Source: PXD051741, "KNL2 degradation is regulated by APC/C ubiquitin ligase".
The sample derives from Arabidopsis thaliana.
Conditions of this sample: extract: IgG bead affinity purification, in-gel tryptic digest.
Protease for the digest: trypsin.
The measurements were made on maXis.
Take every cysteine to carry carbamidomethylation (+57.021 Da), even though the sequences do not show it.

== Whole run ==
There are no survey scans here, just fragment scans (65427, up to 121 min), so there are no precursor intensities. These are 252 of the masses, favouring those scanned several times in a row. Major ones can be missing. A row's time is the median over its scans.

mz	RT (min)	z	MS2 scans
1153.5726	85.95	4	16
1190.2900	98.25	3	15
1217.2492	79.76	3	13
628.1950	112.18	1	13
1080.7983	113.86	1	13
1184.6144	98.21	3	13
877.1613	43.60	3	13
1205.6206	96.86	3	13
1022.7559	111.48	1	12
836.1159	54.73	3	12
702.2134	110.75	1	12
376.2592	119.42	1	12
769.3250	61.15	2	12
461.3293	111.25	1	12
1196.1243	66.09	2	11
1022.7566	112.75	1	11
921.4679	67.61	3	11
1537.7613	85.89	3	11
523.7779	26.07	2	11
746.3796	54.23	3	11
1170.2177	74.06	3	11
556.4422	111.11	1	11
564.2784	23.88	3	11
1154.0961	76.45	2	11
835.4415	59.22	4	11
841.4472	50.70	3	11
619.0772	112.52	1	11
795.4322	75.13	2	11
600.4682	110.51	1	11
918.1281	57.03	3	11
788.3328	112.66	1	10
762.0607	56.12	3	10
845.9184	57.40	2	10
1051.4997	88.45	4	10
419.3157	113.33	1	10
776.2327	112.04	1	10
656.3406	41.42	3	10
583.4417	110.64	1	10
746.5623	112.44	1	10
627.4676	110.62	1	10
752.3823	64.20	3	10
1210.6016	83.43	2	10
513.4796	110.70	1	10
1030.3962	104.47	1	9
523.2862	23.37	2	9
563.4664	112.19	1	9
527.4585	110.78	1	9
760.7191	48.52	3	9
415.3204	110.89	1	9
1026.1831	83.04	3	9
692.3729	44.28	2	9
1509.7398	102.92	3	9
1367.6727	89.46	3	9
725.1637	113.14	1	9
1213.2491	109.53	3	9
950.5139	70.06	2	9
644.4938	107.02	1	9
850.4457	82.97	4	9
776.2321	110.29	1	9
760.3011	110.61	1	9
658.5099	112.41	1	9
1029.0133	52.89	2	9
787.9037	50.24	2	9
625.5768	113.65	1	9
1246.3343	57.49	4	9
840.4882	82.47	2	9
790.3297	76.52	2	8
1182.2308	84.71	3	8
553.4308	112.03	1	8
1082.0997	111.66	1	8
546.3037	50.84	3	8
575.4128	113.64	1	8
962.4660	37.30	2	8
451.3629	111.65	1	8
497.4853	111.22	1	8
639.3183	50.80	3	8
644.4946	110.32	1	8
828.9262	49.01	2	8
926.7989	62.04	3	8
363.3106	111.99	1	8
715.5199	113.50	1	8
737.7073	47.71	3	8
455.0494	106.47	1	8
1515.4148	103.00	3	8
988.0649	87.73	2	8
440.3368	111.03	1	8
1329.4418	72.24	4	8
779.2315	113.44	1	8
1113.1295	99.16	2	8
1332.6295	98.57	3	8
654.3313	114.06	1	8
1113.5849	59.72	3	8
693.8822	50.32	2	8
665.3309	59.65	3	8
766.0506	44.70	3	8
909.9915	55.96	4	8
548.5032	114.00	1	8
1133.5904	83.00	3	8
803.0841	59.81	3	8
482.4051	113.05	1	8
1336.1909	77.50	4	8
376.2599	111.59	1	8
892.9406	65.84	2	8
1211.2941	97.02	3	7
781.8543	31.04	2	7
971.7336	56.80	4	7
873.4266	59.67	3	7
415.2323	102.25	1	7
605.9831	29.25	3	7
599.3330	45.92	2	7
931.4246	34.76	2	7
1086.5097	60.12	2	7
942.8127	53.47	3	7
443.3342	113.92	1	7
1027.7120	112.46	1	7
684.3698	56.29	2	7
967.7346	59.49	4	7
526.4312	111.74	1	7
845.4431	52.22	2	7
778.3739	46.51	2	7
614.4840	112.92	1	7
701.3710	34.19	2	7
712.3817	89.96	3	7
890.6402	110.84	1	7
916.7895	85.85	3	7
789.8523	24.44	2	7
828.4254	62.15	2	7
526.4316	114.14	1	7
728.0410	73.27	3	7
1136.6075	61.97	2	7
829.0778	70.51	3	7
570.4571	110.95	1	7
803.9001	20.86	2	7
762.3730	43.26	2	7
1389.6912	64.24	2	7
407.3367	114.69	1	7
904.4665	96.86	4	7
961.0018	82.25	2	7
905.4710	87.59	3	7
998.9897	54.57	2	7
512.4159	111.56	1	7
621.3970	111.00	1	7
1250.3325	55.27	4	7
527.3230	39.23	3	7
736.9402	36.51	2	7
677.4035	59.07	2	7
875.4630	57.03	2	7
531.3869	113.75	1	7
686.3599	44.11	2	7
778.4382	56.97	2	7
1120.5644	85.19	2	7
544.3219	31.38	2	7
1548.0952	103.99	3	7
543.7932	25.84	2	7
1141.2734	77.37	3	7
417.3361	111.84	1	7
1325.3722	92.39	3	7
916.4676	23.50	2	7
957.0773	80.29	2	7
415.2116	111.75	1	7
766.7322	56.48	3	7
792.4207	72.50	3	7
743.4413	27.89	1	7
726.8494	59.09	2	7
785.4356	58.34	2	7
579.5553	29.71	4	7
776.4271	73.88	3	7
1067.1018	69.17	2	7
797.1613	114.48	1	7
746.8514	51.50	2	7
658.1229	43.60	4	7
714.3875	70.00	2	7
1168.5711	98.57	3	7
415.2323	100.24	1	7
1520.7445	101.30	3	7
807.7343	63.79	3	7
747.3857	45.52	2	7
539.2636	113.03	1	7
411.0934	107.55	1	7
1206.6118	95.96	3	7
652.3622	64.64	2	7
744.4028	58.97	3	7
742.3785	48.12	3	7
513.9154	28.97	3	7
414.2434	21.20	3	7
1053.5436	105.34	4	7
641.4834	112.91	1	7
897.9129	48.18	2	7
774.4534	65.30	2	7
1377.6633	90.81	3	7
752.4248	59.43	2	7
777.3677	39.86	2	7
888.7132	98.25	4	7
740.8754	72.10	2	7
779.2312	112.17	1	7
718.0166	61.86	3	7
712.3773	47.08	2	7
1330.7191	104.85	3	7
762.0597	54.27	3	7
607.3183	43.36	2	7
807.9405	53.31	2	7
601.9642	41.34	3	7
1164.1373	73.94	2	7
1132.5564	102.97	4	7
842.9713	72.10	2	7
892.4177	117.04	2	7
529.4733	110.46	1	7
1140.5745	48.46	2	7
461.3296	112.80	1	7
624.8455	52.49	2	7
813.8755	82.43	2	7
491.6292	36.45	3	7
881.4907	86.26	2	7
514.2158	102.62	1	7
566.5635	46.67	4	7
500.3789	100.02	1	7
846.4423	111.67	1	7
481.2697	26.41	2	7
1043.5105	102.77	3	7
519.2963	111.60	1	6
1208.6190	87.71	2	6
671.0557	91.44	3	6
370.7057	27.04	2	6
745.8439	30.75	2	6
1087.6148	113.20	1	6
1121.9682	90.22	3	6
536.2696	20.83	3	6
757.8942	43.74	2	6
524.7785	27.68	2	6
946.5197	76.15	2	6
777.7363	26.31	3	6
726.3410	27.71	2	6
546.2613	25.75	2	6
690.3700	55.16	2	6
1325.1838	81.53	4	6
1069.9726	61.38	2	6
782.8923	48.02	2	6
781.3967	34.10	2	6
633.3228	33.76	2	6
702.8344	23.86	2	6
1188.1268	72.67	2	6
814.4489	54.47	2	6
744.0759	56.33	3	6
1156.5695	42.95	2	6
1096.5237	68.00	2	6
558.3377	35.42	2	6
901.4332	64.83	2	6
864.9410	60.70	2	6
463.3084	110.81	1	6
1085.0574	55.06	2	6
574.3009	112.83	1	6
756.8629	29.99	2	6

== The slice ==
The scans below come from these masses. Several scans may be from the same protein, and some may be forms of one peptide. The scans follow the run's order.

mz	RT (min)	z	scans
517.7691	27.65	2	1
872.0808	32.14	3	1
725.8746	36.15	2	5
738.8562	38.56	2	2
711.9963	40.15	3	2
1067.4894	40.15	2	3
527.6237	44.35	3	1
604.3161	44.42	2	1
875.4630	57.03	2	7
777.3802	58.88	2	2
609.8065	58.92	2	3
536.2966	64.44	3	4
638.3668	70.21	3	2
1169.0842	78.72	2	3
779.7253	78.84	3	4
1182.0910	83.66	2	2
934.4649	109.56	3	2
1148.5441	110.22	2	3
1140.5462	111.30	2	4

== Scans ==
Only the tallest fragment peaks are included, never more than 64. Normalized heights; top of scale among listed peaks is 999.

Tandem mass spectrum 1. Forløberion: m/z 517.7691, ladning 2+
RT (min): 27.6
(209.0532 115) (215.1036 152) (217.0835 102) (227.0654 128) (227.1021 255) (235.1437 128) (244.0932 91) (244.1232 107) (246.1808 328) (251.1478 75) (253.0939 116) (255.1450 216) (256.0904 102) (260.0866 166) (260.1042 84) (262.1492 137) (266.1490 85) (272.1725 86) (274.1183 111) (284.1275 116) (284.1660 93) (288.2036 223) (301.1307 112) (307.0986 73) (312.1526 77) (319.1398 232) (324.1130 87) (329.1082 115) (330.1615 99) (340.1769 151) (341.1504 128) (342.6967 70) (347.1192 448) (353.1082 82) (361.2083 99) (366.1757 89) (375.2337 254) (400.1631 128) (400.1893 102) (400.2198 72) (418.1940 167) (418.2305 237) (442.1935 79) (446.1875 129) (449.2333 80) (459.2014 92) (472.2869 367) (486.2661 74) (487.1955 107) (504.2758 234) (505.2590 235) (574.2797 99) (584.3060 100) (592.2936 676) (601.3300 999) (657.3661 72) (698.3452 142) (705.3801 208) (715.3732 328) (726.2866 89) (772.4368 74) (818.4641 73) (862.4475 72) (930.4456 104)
Peak identities:
y2 +VK 246.1808
y3 +D 361.2083
y4 +G 418.2305
y5 +S 505.2590
y6 +S 592.2936
y7 +I 705.3801
y8 +L 818.4641
b2 +ES 217.0835
b3 +L 330.1615
y4-H2O 400.2198
y6-H2O 574.2797
b3-H2O 312.1526
SGD internal 260.0866
SSGD internal 347.1192
Shortlist: {"ESLISSGDVK": 0.90}
Likely co-fragmented peptide: NGFNPEISR (2+), giving y2 262.1492, b3 319.1398, y3 375.2337, y4 504.2758, y5 601.3300, y6 715.3732, y7 862.4475

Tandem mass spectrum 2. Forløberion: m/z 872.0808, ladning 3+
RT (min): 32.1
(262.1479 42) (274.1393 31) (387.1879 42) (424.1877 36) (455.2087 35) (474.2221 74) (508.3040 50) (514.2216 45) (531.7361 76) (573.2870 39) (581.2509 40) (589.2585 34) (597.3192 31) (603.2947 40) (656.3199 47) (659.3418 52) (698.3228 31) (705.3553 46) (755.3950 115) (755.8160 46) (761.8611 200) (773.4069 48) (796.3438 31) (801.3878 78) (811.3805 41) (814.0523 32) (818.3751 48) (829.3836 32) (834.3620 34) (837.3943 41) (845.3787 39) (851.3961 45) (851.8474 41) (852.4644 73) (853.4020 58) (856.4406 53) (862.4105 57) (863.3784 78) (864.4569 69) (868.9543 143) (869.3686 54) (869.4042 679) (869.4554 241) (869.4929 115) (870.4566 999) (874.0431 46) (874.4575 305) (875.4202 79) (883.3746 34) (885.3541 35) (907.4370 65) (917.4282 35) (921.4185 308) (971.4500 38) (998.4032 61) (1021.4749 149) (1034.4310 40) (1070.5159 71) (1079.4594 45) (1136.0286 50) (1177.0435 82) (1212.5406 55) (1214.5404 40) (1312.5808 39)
Peak identities:
y2 +SR 262.1479
y7 801.3878
y14++ 829.3836
y16++ +PS 921.4185
y18++ +TV 1021.4749
b3 +SSV 274.1393
b5 +AE 474.2221
b6 +V 573.2870
b8 +TV 773.4069
b9 +P 870.4566
b17++ 907.4370
b22++ 1177.0435
y9-H2O++ 514.2216
b7-H2O 656.3199
b8-H2O 755.3950
SVAE internal 387.1879
Shortlist: {"SSVAEVTVPSSPYKHEDPTEPDSR": 0.90}

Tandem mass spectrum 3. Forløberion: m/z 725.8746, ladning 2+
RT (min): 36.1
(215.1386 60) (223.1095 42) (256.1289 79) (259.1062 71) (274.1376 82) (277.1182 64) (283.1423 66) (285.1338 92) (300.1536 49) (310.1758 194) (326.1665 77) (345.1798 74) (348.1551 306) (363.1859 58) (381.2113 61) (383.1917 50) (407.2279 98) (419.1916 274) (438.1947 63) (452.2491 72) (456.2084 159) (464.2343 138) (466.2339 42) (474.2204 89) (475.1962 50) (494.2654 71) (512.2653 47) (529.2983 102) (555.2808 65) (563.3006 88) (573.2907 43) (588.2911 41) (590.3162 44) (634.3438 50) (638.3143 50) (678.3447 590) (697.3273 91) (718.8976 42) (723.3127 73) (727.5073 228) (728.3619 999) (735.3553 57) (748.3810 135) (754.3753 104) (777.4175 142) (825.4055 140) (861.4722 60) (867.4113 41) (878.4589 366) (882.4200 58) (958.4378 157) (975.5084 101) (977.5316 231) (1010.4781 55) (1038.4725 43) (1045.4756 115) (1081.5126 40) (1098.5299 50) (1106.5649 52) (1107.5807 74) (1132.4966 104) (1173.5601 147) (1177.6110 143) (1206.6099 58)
Compared with scan 2, the neutral mass is about 1163.49 Da lighter. Recurring here: that scan's b3, b5 and b6.
Peak identities:
y2 +YK 310.1758
y3 +P 407.2279
y4 +S 494.2654
y6 +PS 678.3447
y7 +V 777.4175
y8 +T 878.4589
y9 +V 977.5316
y10 +E 1106.5649
y11 +A 1177.6110
b3 +SSV 274.1376
b4 +A 345.1798
b5 +E 474.2204
b6 +V 573.2907
b3-H2O 256.1289
b5-H2O 456.2084
b6-H2O 555.2808
VAE internal 300.1536
SPY internal 348.1551
Shortlist: {"SSVAEVTVPSSPYK": 0.99}
Likely co-fragmented peptide: ELTENLNAVTSEK (2+), giving y3 363.1859, y4 464.2343, y5 563.3006, y6 634.3438, y7 748.3810, y8 861.4722, y9 975.5084

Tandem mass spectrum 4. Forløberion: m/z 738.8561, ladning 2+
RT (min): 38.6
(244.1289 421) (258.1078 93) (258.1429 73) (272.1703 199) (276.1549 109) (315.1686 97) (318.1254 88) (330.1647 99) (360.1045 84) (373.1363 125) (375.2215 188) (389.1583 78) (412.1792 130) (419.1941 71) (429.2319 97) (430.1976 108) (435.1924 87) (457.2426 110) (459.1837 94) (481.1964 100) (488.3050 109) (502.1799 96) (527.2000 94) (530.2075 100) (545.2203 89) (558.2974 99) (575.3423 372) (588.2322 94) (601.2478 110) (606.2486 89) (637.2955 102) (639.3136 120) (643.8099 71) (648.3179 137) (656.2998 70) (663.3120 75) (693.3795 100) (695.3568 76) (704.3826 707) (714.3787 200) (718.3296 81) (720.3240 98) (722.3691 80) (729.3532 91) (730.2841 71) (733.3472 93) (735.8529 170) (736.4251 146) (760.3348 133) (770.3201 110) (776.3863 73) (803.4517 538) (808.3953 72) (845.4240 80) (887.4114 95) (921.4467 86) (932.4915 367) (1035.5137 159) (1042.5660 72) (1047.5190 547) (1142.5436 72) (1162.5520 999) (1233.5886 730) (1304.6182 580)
Peak identities:
y2 +EK 276.1549
y3 +V 375.2215
y4 +I 488.3050
y5 +S 575.3423
y6 +E 704.3826
y7 +V 803.4517
y8 +E 932.4915
y9 +D 1047.5190
y10 +D 1162.5520
y11 +A 1233.5886
y12 +A 1304.6182
b3 +TAA 244.1289
b4 +A 315.1686
b5 +D 430.1976
b6 +D 545.2203
y2-H2O 258.1429
y12-H2O++ 643.8099
b5-H2O 412.1792
b6-H2O 527.2000
AAD internal 258.1078
ESI internal 330.1647
DDE internal 360.1045
AADD internal 373.1363
VESI internal 429.2319
Shortlist: {"TAAADDEVESIVEK": 0.99}

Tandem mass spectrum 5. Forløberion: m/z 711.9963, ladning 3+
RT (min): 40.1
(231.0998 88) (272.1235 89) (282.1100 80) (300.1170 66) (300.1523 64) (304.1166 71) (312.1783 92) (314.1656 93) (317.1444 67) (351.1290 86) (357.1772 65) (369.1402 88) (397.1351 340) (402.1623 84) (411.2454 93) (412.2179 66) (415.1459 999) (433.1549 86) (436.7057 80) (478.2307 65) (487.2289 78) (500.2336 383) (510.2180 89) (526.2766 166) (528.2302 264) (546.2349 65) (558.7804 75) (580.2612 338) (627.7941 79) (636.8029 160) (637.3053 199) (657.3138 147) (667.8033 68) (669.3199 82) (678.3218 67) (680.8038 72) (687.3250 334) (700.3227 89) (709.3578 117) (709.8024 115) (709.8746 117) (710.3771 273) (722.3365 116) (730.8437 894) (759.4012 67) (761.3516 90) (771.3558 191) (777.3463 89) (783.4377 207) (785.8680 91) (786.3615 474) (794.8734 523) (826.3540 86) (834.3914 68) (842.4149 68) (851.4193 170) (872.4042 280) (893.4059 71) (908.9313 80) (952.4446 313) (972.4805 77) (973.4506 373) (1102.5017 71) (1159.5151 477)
Peak identities:
y2 +HR 312.1783
y3 +V 411.2454
y4 +D 526.2766
y5 +M 657.3138
y6 +N 771.3558
y7 +T 872.4042
y7++ 436.7057
y8 +T 973.4506
y8++ 487.2289
y9 +E 1102.5017
y10 +G 1159.5151
y10++ 580.2612
y11++ +L 636.8029
y12++ +T 687.3250
y13++ +S 730.8437
y14++ +Q 794.8734
y15++ +L 851.4193
y16++ +D 908.9313
y17++ +S 952.4446
b2 +ET 231.0998
b4 +SD 433.1549
b5 +L 546.2349
y11-H2O++ 627.7941
y12-H2O++ 678.3218
y13-NH3++ 722.3365
y14-H2O++ 785.8680
y14-NH3++ 786.3615
y15-H2O++ 842.4149
b3-H2O 300.1170
b4-H2O 415.1459
b5-H2O 528.2302
TSD internal 304.1166
QST internal 317.1444
DLQ internal 357.1772
y11++ isotope 637.3053
Shortlist: {"ETSDLQSTLGETTNMDVHR": 0.99}

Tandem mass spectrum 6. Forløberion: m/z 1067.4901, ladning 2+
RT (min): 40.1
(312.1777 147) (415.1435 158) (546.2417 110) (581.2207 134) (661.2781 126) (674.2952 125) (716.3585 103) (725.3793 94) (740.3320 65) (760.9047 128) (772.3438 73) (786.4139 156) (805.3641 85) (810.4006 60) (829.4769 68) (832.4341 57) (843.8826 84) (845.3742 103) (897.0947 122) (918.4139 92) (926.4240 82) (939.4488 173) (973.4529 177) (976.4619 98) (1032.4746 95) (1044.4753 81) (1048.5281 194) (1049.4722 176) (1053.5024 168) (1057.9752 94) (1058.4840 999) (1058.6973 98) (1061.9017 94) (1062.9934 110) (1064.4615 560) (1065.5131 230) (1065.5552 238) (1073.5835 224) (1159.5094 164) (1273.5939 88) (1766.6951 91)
Same neutral mass as scan 5, in a different charge state and at about the same time. Recurring here: that scan's b5, y2, y8 and y10.
Peak identities:
y2 +HR 312.1777
y8 973.4529
y10 +GE 1159.5094
b5 546.2417
b6 +Q 674.2952
b10 1032.4746
b4-H2O 415.1435
p-H2O++ 1058.4840
Shortlist: {"ETSDLQSTLGETTNMDVHR": 0.90}

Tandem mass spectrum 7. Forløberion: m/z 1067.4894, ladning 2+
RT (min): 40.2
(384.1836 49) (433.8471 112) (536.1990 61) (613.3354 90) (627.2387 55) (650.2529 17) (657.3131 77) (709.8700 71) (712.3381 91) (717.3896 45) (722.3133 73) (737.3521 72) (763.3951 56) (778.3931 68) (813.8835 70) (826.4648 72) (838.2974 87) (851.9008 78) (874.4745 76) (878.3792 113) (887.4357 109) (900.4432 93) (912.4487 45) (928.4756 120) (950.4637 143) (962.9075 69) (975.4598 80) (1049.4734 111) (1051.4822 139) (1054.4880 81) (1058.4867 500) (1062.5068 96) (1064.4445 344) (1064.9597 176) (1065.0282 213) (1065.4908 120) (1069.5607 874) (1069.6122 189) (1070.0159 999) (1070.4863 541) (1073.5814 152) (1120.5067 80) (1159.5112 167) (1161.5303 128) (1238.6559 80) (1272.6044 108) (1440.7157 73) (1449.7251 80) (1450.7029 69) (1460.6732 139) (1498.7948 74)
Peak identities:
y5 657.3131
y10 1159.5112
y11 +L 1272.6044
y13 +ST 1460.6732
b9 975.4598
b11 +GE 1161.5303
p-H2O++ 1058.4867
Shortlist: {"ETSDLQSTLGETTNMDVHR": 0.90}

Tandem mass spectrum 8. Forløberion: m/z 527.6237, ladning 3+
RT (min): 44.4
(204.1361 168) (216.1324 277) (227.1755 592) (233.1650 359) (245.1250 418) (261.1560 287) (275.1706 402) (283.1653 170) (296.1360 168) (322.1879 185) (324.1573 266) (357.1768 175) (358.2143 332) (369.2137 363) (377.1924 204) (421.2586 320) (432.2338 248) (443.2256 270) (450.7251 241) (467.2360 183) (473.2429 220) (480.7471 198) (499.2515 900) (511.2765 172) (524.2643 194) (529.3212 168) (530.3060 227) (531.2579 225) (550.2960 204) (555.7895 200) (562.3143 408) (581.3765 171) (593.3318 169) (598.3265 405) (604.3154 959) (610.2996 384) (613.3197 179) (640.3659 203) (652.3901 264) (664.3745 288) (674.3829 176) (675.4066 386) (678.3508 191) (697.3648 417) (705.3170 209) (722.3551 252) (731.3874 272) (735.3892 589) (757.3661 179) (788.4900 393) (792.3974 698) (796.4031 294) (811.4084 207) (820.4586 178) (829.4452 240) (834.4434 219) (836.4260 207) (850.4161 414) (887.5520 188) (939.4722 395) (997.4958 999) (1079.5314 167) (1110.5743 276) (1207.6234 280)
Peak identities:
y2 +GK 204.1361
y3 +A 275.1706
y6 +VSH 598.3265
y7 +H 735.3892
y8 +D 850.4161
y9 +F 997.4958
y9++ 499.2515
y10 +I 1110.5743
y10++ 555.7895
y11 +P 1207.6234
y11++ 604.3154
b2 +IL 227.1755
SHA internal 296.1360
LFP internal 358.2143
PIFD internal 473.2429
PIFDH internal 610.2996
Shortlist: {"ILFPIFDHVSHAGK": 0.99}

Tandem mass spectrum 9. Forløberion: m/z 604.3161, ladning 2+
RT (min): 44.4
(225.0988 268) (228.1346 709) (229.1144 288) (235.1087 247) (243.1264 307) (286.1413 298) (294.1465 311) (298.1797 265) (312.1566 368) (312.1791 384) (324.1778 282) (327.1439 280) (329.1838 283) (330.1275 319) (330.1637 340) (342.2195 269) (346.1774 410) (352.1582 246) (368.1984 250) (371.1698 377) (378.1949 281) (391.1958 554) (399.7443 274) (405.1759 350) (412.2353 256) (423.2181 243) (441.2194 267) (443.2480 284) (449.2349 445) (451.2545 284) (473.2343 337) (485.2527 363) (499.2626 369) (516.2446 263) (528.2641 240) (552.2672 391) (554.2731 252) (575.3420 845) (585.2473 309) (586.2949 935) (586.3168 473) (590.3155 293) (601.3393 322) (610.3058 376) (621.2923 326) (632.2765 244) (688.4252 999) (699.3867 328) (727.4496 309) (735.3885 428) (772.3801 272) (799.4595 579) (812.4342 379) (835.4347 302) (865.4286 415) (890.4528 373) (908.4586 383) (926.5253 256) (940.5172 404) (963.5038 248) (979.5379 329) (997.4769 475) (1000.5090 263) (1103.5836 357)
Peak identities:
y4 412.2353
y5 +S 499.2626
y7 +HV 735.3885
y7++ 368.1984
y9 +FD 997.4769
b4 473.2343
b5 +H 610.3058
b6-H2O++ 346.1774
Shortlist: {"PIFDHVSHAGK": 0.55, "none of these": 0.45}

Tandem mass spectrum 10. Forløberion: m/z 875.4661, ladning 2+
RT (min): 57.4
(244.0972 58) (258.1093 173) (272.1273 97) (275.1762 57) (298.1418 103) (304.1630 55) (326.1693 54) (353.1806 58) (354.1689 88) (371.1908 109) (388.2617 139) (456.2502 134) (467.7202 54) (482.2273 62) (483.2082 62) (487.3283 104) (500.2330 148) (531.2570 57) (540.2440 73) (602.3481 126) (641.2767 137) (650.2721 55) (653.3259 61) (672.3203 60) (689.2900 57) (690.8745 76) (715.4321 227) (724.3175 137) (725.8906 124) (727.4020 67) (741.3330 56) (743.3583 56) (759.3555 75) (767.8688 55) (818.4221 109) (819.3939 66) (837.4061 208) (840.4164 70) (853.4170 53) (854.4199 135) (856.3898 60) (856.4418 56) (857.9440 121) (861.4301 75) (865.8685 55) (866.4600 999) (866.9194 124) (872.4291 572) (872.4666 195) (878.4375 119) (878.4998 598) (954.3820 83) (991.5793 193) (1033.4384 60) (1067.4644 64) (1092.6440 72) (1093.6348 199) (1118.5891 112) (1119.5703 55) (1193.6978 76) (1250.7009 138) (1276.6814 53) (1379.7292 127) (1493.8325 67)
Peak identities:
y2 +QK 275.1762
y3 +L 388.2617
y4 +V 487.3283
y5 +D 602.3481
y6 +L 715.4321
y7 +Y 878.4998
y8 +I 991.5793
y9 +T 1092.6440
y10 +T 1193.6978
y11 +G 1250.7009
y12 +E 1379.7292
b2 +QE 258.1093
b3 +L 371.1908
b4 +E 500.2330
b7 +GTT 759.3555
b8 +I 872.4291
b3-H2O 353.1806
b3-NH3 354.1689
b4-H2O 482.2273
b4-NH3 483.2082
b6-NH3 641.2767
b7-H2O 741.3330
b8-H2O 854.4199
p-H2O++ 866.4600
Shortlist: {"QELEGTTIYLDVLQK": 0.99}

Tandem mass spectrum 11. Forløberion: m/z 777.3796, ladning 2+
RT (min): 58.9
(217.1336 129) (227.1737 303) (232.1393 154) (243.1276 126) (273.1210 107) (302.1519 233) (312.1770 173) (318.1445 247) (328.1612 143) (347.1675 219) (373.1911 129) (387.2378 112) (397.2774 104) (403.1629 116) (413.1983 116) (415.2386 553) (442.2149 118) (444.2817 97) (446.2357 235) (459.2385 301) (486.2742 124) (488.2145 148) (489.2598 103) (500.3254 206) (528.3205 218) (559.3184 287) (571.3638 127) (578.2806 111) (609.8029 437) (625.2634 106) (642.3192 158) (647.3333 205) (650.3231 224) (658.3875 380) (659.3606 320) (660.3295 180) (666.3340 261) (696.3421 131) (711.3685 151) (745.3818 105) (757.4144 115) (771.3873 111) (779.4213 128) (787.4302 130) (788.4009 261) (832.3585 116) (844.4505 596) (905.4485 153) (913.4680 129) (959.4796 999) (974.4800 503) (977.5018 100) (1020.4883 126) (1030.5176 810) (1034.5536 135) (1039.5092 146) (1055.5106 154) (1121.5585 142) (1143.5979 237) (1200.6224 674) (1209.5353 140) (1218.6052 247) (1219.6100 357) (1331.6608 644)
Peak identities:
y2 +HR 312.1770
y3 +F 459.2385
y5 +SI 659.3606
y6 +E 788.4009
y7 +W 974.4800
y8 +F 1121.5585
y9 +P 1218.6052
y9++ 609.8029
y10++ +T 660.3295
y3-NH3 442.2149
y6-NH3 771.3873
b3-H2O 318.1445
WES internal 403.1629
y9 isotope 1219.6100
Shortlist: {"FSTPFWESIFHR": 0.99}

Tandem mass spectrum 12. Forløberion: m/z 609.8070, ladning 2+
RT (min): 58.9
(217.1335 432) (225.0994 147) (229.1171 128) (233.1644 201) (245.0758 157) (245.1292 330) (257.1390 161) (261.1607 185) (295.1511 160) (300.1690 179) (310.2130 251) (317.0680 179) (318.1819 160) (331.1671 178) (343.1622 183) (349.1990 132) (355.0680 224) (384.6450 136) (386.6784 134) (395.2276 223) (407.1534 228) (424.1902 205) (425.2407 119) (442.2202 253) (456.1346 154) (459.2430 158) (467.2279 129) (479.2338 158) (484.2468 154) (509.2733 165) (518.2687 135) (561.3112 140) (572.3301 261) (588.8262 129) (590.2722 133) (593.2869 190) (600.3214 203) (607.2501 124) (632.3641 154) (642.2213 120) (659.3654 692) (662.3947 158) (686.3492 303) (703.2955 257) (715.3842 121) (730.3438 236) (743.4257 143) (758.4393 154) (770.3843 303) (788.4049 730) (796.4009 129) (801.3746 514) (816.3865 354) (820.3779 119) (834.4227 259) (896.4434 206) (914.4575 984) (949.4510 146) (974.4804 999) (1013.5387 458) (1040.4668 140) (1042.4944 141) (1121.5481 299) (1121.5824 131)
Relative to scan 11, the neutral mass is about 335.15 Da lighter. The peaks in common include scan 11's y3, y5, y6, y7 and y8.
Peak identities:
y3 +FHR 459.2430
y4 +I 572.3301
y5 +S 659.3654
y6 +E 788.4049
y7 +W 974.4804
y8 +F 1121.5481
b2 +PF 245.1292
y2-NH3 295.1511
y3-NH3 442.2202
y6-H2O 770.3843
y7-NH3++ 479.2338
a2 217.1335
Shortlist: {"PFWESIFHR": 0.99}

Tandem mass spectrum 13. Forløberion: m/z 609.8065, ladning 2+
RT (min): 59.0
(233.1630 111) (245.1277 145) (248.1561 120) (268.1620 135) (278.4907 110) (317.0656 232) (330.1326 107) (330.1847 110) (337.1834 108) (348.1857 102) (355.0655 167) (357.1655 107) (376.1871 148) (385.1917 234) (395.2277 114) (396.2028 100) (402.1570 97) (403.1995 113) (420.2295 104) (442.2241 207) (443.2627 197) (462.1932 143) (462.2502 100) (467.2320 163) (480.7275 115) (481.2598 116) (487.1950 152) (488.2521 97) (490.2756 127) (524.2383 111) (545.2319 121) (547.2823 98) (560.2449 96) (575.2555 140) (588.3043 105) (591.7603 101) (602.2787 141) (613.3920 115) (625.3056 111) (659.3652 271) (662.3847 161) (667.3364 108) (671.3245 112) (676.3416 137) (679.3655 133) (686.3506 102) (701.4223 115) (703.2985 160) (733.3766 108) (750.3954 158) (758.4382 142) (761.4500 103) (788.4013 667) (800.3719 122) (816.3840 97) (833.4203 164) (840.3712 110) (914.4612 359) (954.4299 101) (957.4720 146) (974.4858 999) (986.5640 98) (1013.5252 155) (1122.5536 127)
Peak identities:
y5 659.3652
y5++ 330.1847
y6 +E 788.4013
y7 +W 974.4858
b2 +PF 245.1277
b4 +WE 560.2449
y3-NH3 442.2241
y7-NH3 957.4720
Shortlist: {"PFWESIFHR": 0.25, "none of these": 0.75}

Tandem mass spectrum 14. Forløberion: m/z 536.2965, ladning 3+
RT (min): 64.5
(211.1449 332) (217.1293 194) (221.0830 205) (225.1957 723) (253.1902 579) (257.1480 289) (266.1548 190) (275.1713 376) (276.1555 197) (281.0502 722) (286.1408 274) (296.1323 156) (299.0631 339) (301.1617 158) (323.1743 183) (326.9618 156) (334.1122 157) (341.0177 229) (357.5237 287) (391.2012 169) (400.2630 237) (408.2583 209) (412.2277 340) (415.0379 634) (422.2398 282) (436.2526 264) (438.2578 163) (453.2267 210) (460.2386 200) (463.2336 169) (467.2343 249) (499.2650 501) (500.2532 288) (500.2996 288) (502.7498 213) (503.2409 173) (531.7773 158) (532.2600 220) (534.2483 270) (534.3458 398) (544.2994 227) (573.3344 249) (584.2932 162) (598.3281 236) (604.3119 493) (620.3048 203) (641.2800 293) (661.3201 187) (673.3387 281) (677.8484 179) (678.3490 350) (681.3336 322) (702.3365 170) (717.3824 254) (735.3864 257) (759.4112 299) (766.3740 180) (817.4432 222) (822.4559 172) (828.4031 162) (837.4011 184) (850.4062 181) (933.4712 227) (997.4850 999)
Relative to scan 8, this peptide measures about 26.02 Da heavier. Shared peaks include that scan's y3, y6, y7, y8, y9 and y11++. Shifted by that mass: that scan's b2 to 253.1902.
Peak identities:
y3 +AGK 275.1713
y4 +H 412.2277
y5 +S 499.2650
y6 +V 598.3281
y7 +H 735.3864
y8 +D 850.4062
y9 +F 997.4850
y11++ +PI 604.3119
y12++ +F 677.8484
b2 +(+26)-IL 253.1902
b3 +F 400.2630
y7-H2O 717.3824
a2 225.1957
SHA internal 296.1323
Shortlist: {"(+26)-ILFPIFDHVSHAGK": 0.80, "none of these": 0.20}

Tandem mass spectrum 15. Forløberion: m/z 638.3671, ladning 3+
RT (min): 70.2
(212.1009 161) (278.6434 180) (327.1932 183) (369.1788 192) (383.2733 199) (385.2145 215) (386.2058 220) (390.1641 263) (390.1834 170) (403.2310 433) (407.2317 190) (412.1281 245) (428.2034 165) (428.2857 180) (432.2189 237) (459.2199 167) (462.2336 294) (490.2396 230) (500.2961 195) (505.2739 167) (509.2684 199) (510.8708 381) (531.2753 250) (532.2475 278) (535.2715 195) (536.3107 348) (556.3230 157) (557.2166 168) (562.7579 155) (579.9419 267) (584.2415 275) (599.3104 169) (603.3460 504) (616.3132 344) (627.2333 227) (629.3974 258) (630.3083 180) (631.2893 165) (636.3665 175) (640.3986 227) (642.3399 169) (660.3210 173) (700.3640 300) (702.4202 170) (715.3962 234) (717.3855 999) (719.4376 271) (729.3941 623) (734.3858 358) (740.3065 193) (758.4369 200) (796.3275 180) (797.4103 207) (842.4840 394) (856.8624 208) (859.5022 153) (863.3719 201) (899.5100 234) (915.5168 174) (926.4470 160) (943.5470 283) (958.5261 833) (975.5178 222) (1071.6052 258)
Peak identities:
y3 +QQK 403.2310
y5 +SI 603.3460
y6 +N 717.3855
y9 +GAI 958.5261
y10 +L 1071.6052
y10++ 536.3107
b5 616.3132
b6 +L 729.3941
b7 +L 842.4840
y3-NH3 386.2058
y6-NH3 700.3640
y7-NH3++ 407.2317
y12-H2O++ 640.3986
Shortlist: {"CITQLLLLGAINSIQQK": 0.90}

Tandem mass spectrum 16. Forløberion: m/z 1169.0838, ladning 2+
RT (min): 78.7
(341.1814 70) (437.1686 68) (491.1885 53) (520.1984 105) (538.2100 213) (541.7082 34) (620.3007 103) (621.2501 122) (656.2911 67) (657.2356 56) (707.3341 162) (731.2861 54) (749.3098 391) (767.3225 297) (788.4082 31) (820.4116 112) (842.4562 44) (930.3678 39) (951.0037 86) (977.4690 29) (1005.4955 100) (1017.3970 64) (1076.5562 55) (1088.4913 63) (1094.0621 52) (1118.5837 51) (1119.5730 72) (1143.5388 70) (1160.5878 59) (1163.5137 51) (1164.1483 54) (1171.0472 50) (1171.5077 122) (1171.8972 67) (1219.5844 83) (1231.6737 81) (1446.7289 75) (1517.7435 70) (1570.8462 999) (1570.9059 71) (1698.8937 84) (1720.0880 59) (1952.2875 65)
Peak identities:
y5 620.3007
y6 +S 707.3341
y7 +L 820.4116
y9 +NA 1005.4955
y10 +L 1118.5837
y11 +L 1231.6737
y14 +PLE 1570.8462
y15 +Q 1698.8937
y17++ +TT 951.0037
b4 437.1686
b5 +T 538.2100
b7 +TQ 767.3225
b9 +PL 977.4690
b11 +EL 1219.5844
b13 +LN 1446.7289
b14 +A 1517.7435
y3-NH3 341.1814
b5-H2O 520.1984
b6-H2O 621.2501
b7-H2O 749.3098
b10-H2O 1088.4913
p-NH3++ 1160.5878
Shortlist: {"DASYTTQPLELLNALSFDNPK": 0.99}

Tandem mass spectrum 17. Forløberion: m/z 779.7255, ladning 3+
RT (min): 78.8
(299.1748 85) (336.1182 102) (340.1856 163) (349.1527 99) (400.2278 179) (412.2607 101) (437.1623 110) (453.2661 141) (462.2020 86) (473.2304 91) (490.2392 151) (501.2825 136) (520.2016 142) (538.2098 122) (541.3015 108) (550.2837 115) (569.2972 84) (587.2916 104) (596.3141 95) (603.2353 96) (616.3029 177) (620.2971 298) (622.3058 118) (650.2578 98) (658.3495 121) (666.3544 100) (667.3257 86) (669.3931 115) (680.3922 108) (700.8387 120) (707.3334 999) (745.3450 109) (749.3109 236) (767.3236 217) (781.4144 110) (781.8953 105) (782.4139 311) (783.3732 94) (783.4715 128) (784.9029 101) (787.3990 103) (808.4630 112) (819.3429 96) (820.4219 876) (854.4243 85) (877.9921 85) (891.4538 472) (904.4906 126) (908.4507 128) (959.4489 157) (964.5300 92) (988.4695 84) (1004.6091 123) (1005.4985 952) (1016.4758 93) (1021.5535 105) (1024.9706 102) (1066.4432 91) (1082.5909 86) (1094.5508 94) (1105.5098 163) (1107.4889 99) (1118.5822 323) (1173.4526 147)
The same neutral mass as scan 16, in a different charge state and at about the same time. The peaks in common include scan 16's b4, b5, b7, y5, y6, y7, y9 and y10.
Peak identities:
y4 473.2304
y5 +F 620.2971
y6 +S 707.3334
y7 +L 820.4219
y8 +A 891.4538
y9 +N 1005.4985
y10 +L 1118.5822
b4 437.1623
b5 +T 538.2098
b7 +TQ 767.3236
y9-NH3 988.4695
b5-H2O 520.2016
b7-H2O 749.3109
b9-H2O 959.4489
PLE internal 340.1856
PLEL internal 453.2661
PLELLN internal 680.3922
Shortlist: {"DASYTTQPLELLNALSFDNPK": 0.99}

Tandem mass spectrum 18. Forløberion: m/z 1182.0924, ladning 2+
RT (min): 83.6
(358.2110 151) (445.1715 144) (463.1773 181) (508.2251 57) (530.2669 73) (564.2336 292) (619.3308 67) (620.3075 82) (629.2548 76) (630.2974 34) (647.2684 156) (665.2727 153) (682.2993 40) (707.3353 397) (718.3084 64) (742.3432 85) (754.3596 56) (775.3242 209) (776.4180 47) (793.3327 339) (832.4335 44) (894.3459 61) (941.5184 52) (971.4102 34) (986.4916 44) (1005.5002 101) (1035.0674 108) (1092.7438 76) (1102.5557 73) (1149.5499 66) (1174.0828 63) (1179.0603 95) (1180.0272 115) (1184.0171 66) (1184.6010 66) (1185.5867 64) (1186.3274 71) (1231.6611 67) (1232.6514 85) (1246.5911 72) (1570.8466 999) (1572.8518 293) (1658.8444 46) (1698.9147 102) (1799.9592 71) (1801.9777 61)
Peak identities:
y3 +NPK 358.2110
y5 +FD 620.3075
y6 +S 707.3353
y9 +NAL 1005.5002
y11 +LL 1231.6611
y14 +PLE 1570.8466
y15 +Q 1698.9147
y16 +T 1799.9592
b4 463.1773
b5 +T 564.2336
b6 +T 665.2727
b7 +Q 793.3327
y20-H2O++ 1102.5557
b4-H2O 445.1715
b6-H2O 647.2684
b7-H2O 775.3242
Shortlist: {"(+26)-DASYTTQPLELLNALSFDNPK": 0.40, "none of these": 0.60}

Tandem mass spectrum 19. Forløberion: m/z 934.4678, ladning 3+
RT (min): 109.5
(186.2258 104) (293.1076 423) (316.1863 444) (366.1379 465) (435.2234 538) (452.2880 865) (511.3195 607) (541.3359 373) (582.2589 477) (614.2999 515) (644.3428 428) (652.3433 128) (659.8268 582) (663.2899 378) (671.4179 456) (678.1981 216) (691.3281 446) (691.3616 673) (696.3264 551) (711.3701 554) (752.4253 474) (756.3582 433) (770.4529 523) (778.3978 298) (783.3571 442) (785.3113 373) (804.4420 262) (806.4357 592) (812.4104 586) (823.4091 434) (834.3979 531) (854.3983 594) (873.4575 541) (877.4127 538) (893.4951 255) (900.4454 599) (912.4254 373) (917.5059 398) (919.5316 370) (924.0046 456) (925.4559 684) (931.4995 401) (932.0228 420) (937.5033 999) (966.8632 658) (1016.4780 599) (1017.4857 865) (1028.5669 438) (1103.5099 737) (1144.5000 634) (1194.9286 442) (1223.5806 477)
Peak identities:
y5 652.3433
y8 +YNS 1016.4780
y9 +S 1103.5099
b7 770.4529
b8 +F 917.5059
y12-NH3++ 696.3264
b7-H2O 752.4253
Shortlist: {"IAIMDILFSFIEFASSYNSYSNLR": 0.60, "none of these": 0.40}

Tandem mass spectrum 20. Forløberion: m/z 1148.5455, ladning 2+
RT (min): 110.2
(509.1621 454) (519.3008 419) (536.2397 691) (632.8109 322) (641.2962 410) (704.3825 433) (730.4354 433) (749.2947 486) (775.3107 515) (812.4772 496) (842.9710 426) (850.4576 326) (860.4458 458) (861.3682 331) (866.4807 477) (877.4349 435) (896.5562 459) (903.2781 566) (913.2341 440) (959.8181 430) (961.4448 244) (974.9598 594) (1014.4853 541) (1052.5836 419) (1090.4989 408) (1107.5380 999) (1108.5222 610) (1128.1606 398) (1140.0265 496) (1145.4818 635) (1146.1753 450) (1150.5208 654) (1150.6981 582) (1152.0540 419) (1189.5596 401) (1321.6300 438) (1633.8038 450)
Peak identities:
y4 536.2397
y7 +EIV 877.4349
y9 +TE 1107.5380
y11 +DV 1321.6300
b6 749.2947
b9 +LID 1090.4989
b10 +V 1189.5596
p-NH3++ 1140.0265
Shortlist: {"EVEFEDLIDVTEEIVQELM(ox)": 0.90}

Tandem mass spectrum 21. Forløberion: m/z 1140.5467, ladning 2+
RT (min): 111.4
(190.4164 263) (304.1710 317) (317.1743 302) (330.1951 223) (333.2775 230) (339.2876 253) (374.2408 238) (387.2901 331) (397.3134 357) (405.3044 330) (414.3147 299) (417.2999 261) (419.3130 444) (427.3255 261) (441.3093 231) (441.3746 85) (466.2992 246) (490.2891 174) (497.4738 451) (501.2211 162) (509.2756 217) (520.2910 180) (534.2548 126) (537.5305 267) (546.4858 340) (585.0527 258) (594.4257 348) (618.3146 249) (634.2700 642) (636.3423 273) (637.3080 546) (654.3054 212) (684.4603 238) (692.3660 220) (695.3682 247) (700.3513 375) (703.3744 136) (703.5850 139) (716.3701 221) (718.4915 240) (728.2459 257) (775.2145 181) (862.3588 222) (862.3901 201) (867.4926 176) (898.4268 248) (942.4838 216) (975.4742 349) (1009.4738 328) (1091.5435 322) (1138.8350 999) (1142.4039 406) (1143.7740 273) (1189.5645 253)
Peak identities:
y9 1091.5435
b5 634.2700
b7 +DL 862.3901
b8 +I 975.4742
b10 +DV 1189.5645
Shortlist: {"EVEFEDLIDVTEEIVQELM": 0.60, "none of these": 0.40}

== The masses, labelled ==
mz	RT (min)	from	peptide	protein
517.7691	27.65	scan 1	ESLISSGDVK	BIG5
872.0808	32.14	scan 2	SSVAEVTVPSSPYKHEDPTEPDSR	BIG5
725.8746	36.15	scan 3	SSVAEVTVPSSPYK	BIG5
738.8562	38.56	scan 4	TAAADDEVESIVEK	BIG5
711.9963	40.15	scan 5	ETSDLQSTLGETTNMDVHR	BIG5
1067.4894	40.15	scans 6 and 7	ETSDLQSTLGETTNMDVHR	BIG5
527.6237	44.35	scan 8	ILFPIFDHVSHAGK	BIG5
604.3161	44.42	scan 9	PIFDHVSHAGK (uncertain)	BIG5, if the peptide is right
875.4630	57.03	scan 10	QELEGTTIYLDVLQK	BIG5
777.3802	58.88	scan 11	FSTPFWESIFHR	BIG5
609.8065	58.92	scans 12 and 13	PFWESIFHR	BIG5
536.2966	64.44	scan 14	(+26)-ILFPIFDHVSHAGK (uncertain)	BIG5, if the peptide is right
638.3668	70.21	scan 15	CITQLLLLGAINSIQQK	BIG5
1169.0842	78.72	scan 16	DASYTTQPLELLNALSFDNPK	BIG5
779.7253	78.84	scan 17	DASYTTQPLELLNALSFDNPK	BIG5
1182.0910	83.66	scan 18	(+26)-DASYTTQPLELLNALSFDNPK (only a guess)	BIG5, if the peptide is right
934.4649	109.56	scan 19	IAIMDILFSFIEFASSYNSYSNLR (uncertain)	BIG5, if the peptide is right
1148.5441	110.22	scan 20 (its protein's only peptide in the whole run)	EVEFEDLIDVTEEIVQELM(ox)	Eukaryotic translation initiation factor 3 subunit B (A0A178UL74) (rests on one peptide)
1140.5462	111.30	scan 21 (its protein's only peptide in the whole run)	EVEFEDLIDVTEEIVQELM (uncertain)	Eukaryotic translation initiation factor 3 subunit B (A0A178UL74), if the peptide is right (rests on one peptide)

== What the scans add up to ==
- Scans 1, 2, 3, 4, 5, 6, 7, 8, 10, 11, 12, 15, 16 and 17: 11 peptides of Brefeldin A-inhibited guanine nucleotide-exchange protein 5 (BIG5, F4IXW2). These scans cover residues 1136-1149, 1269-1304, 1382-1402, 1504-1527, 1541-1557, 1609-1623 and 1657-1675 of its 1739 residues. Scans 9, 13, 14, 18 and 19 may belong here too.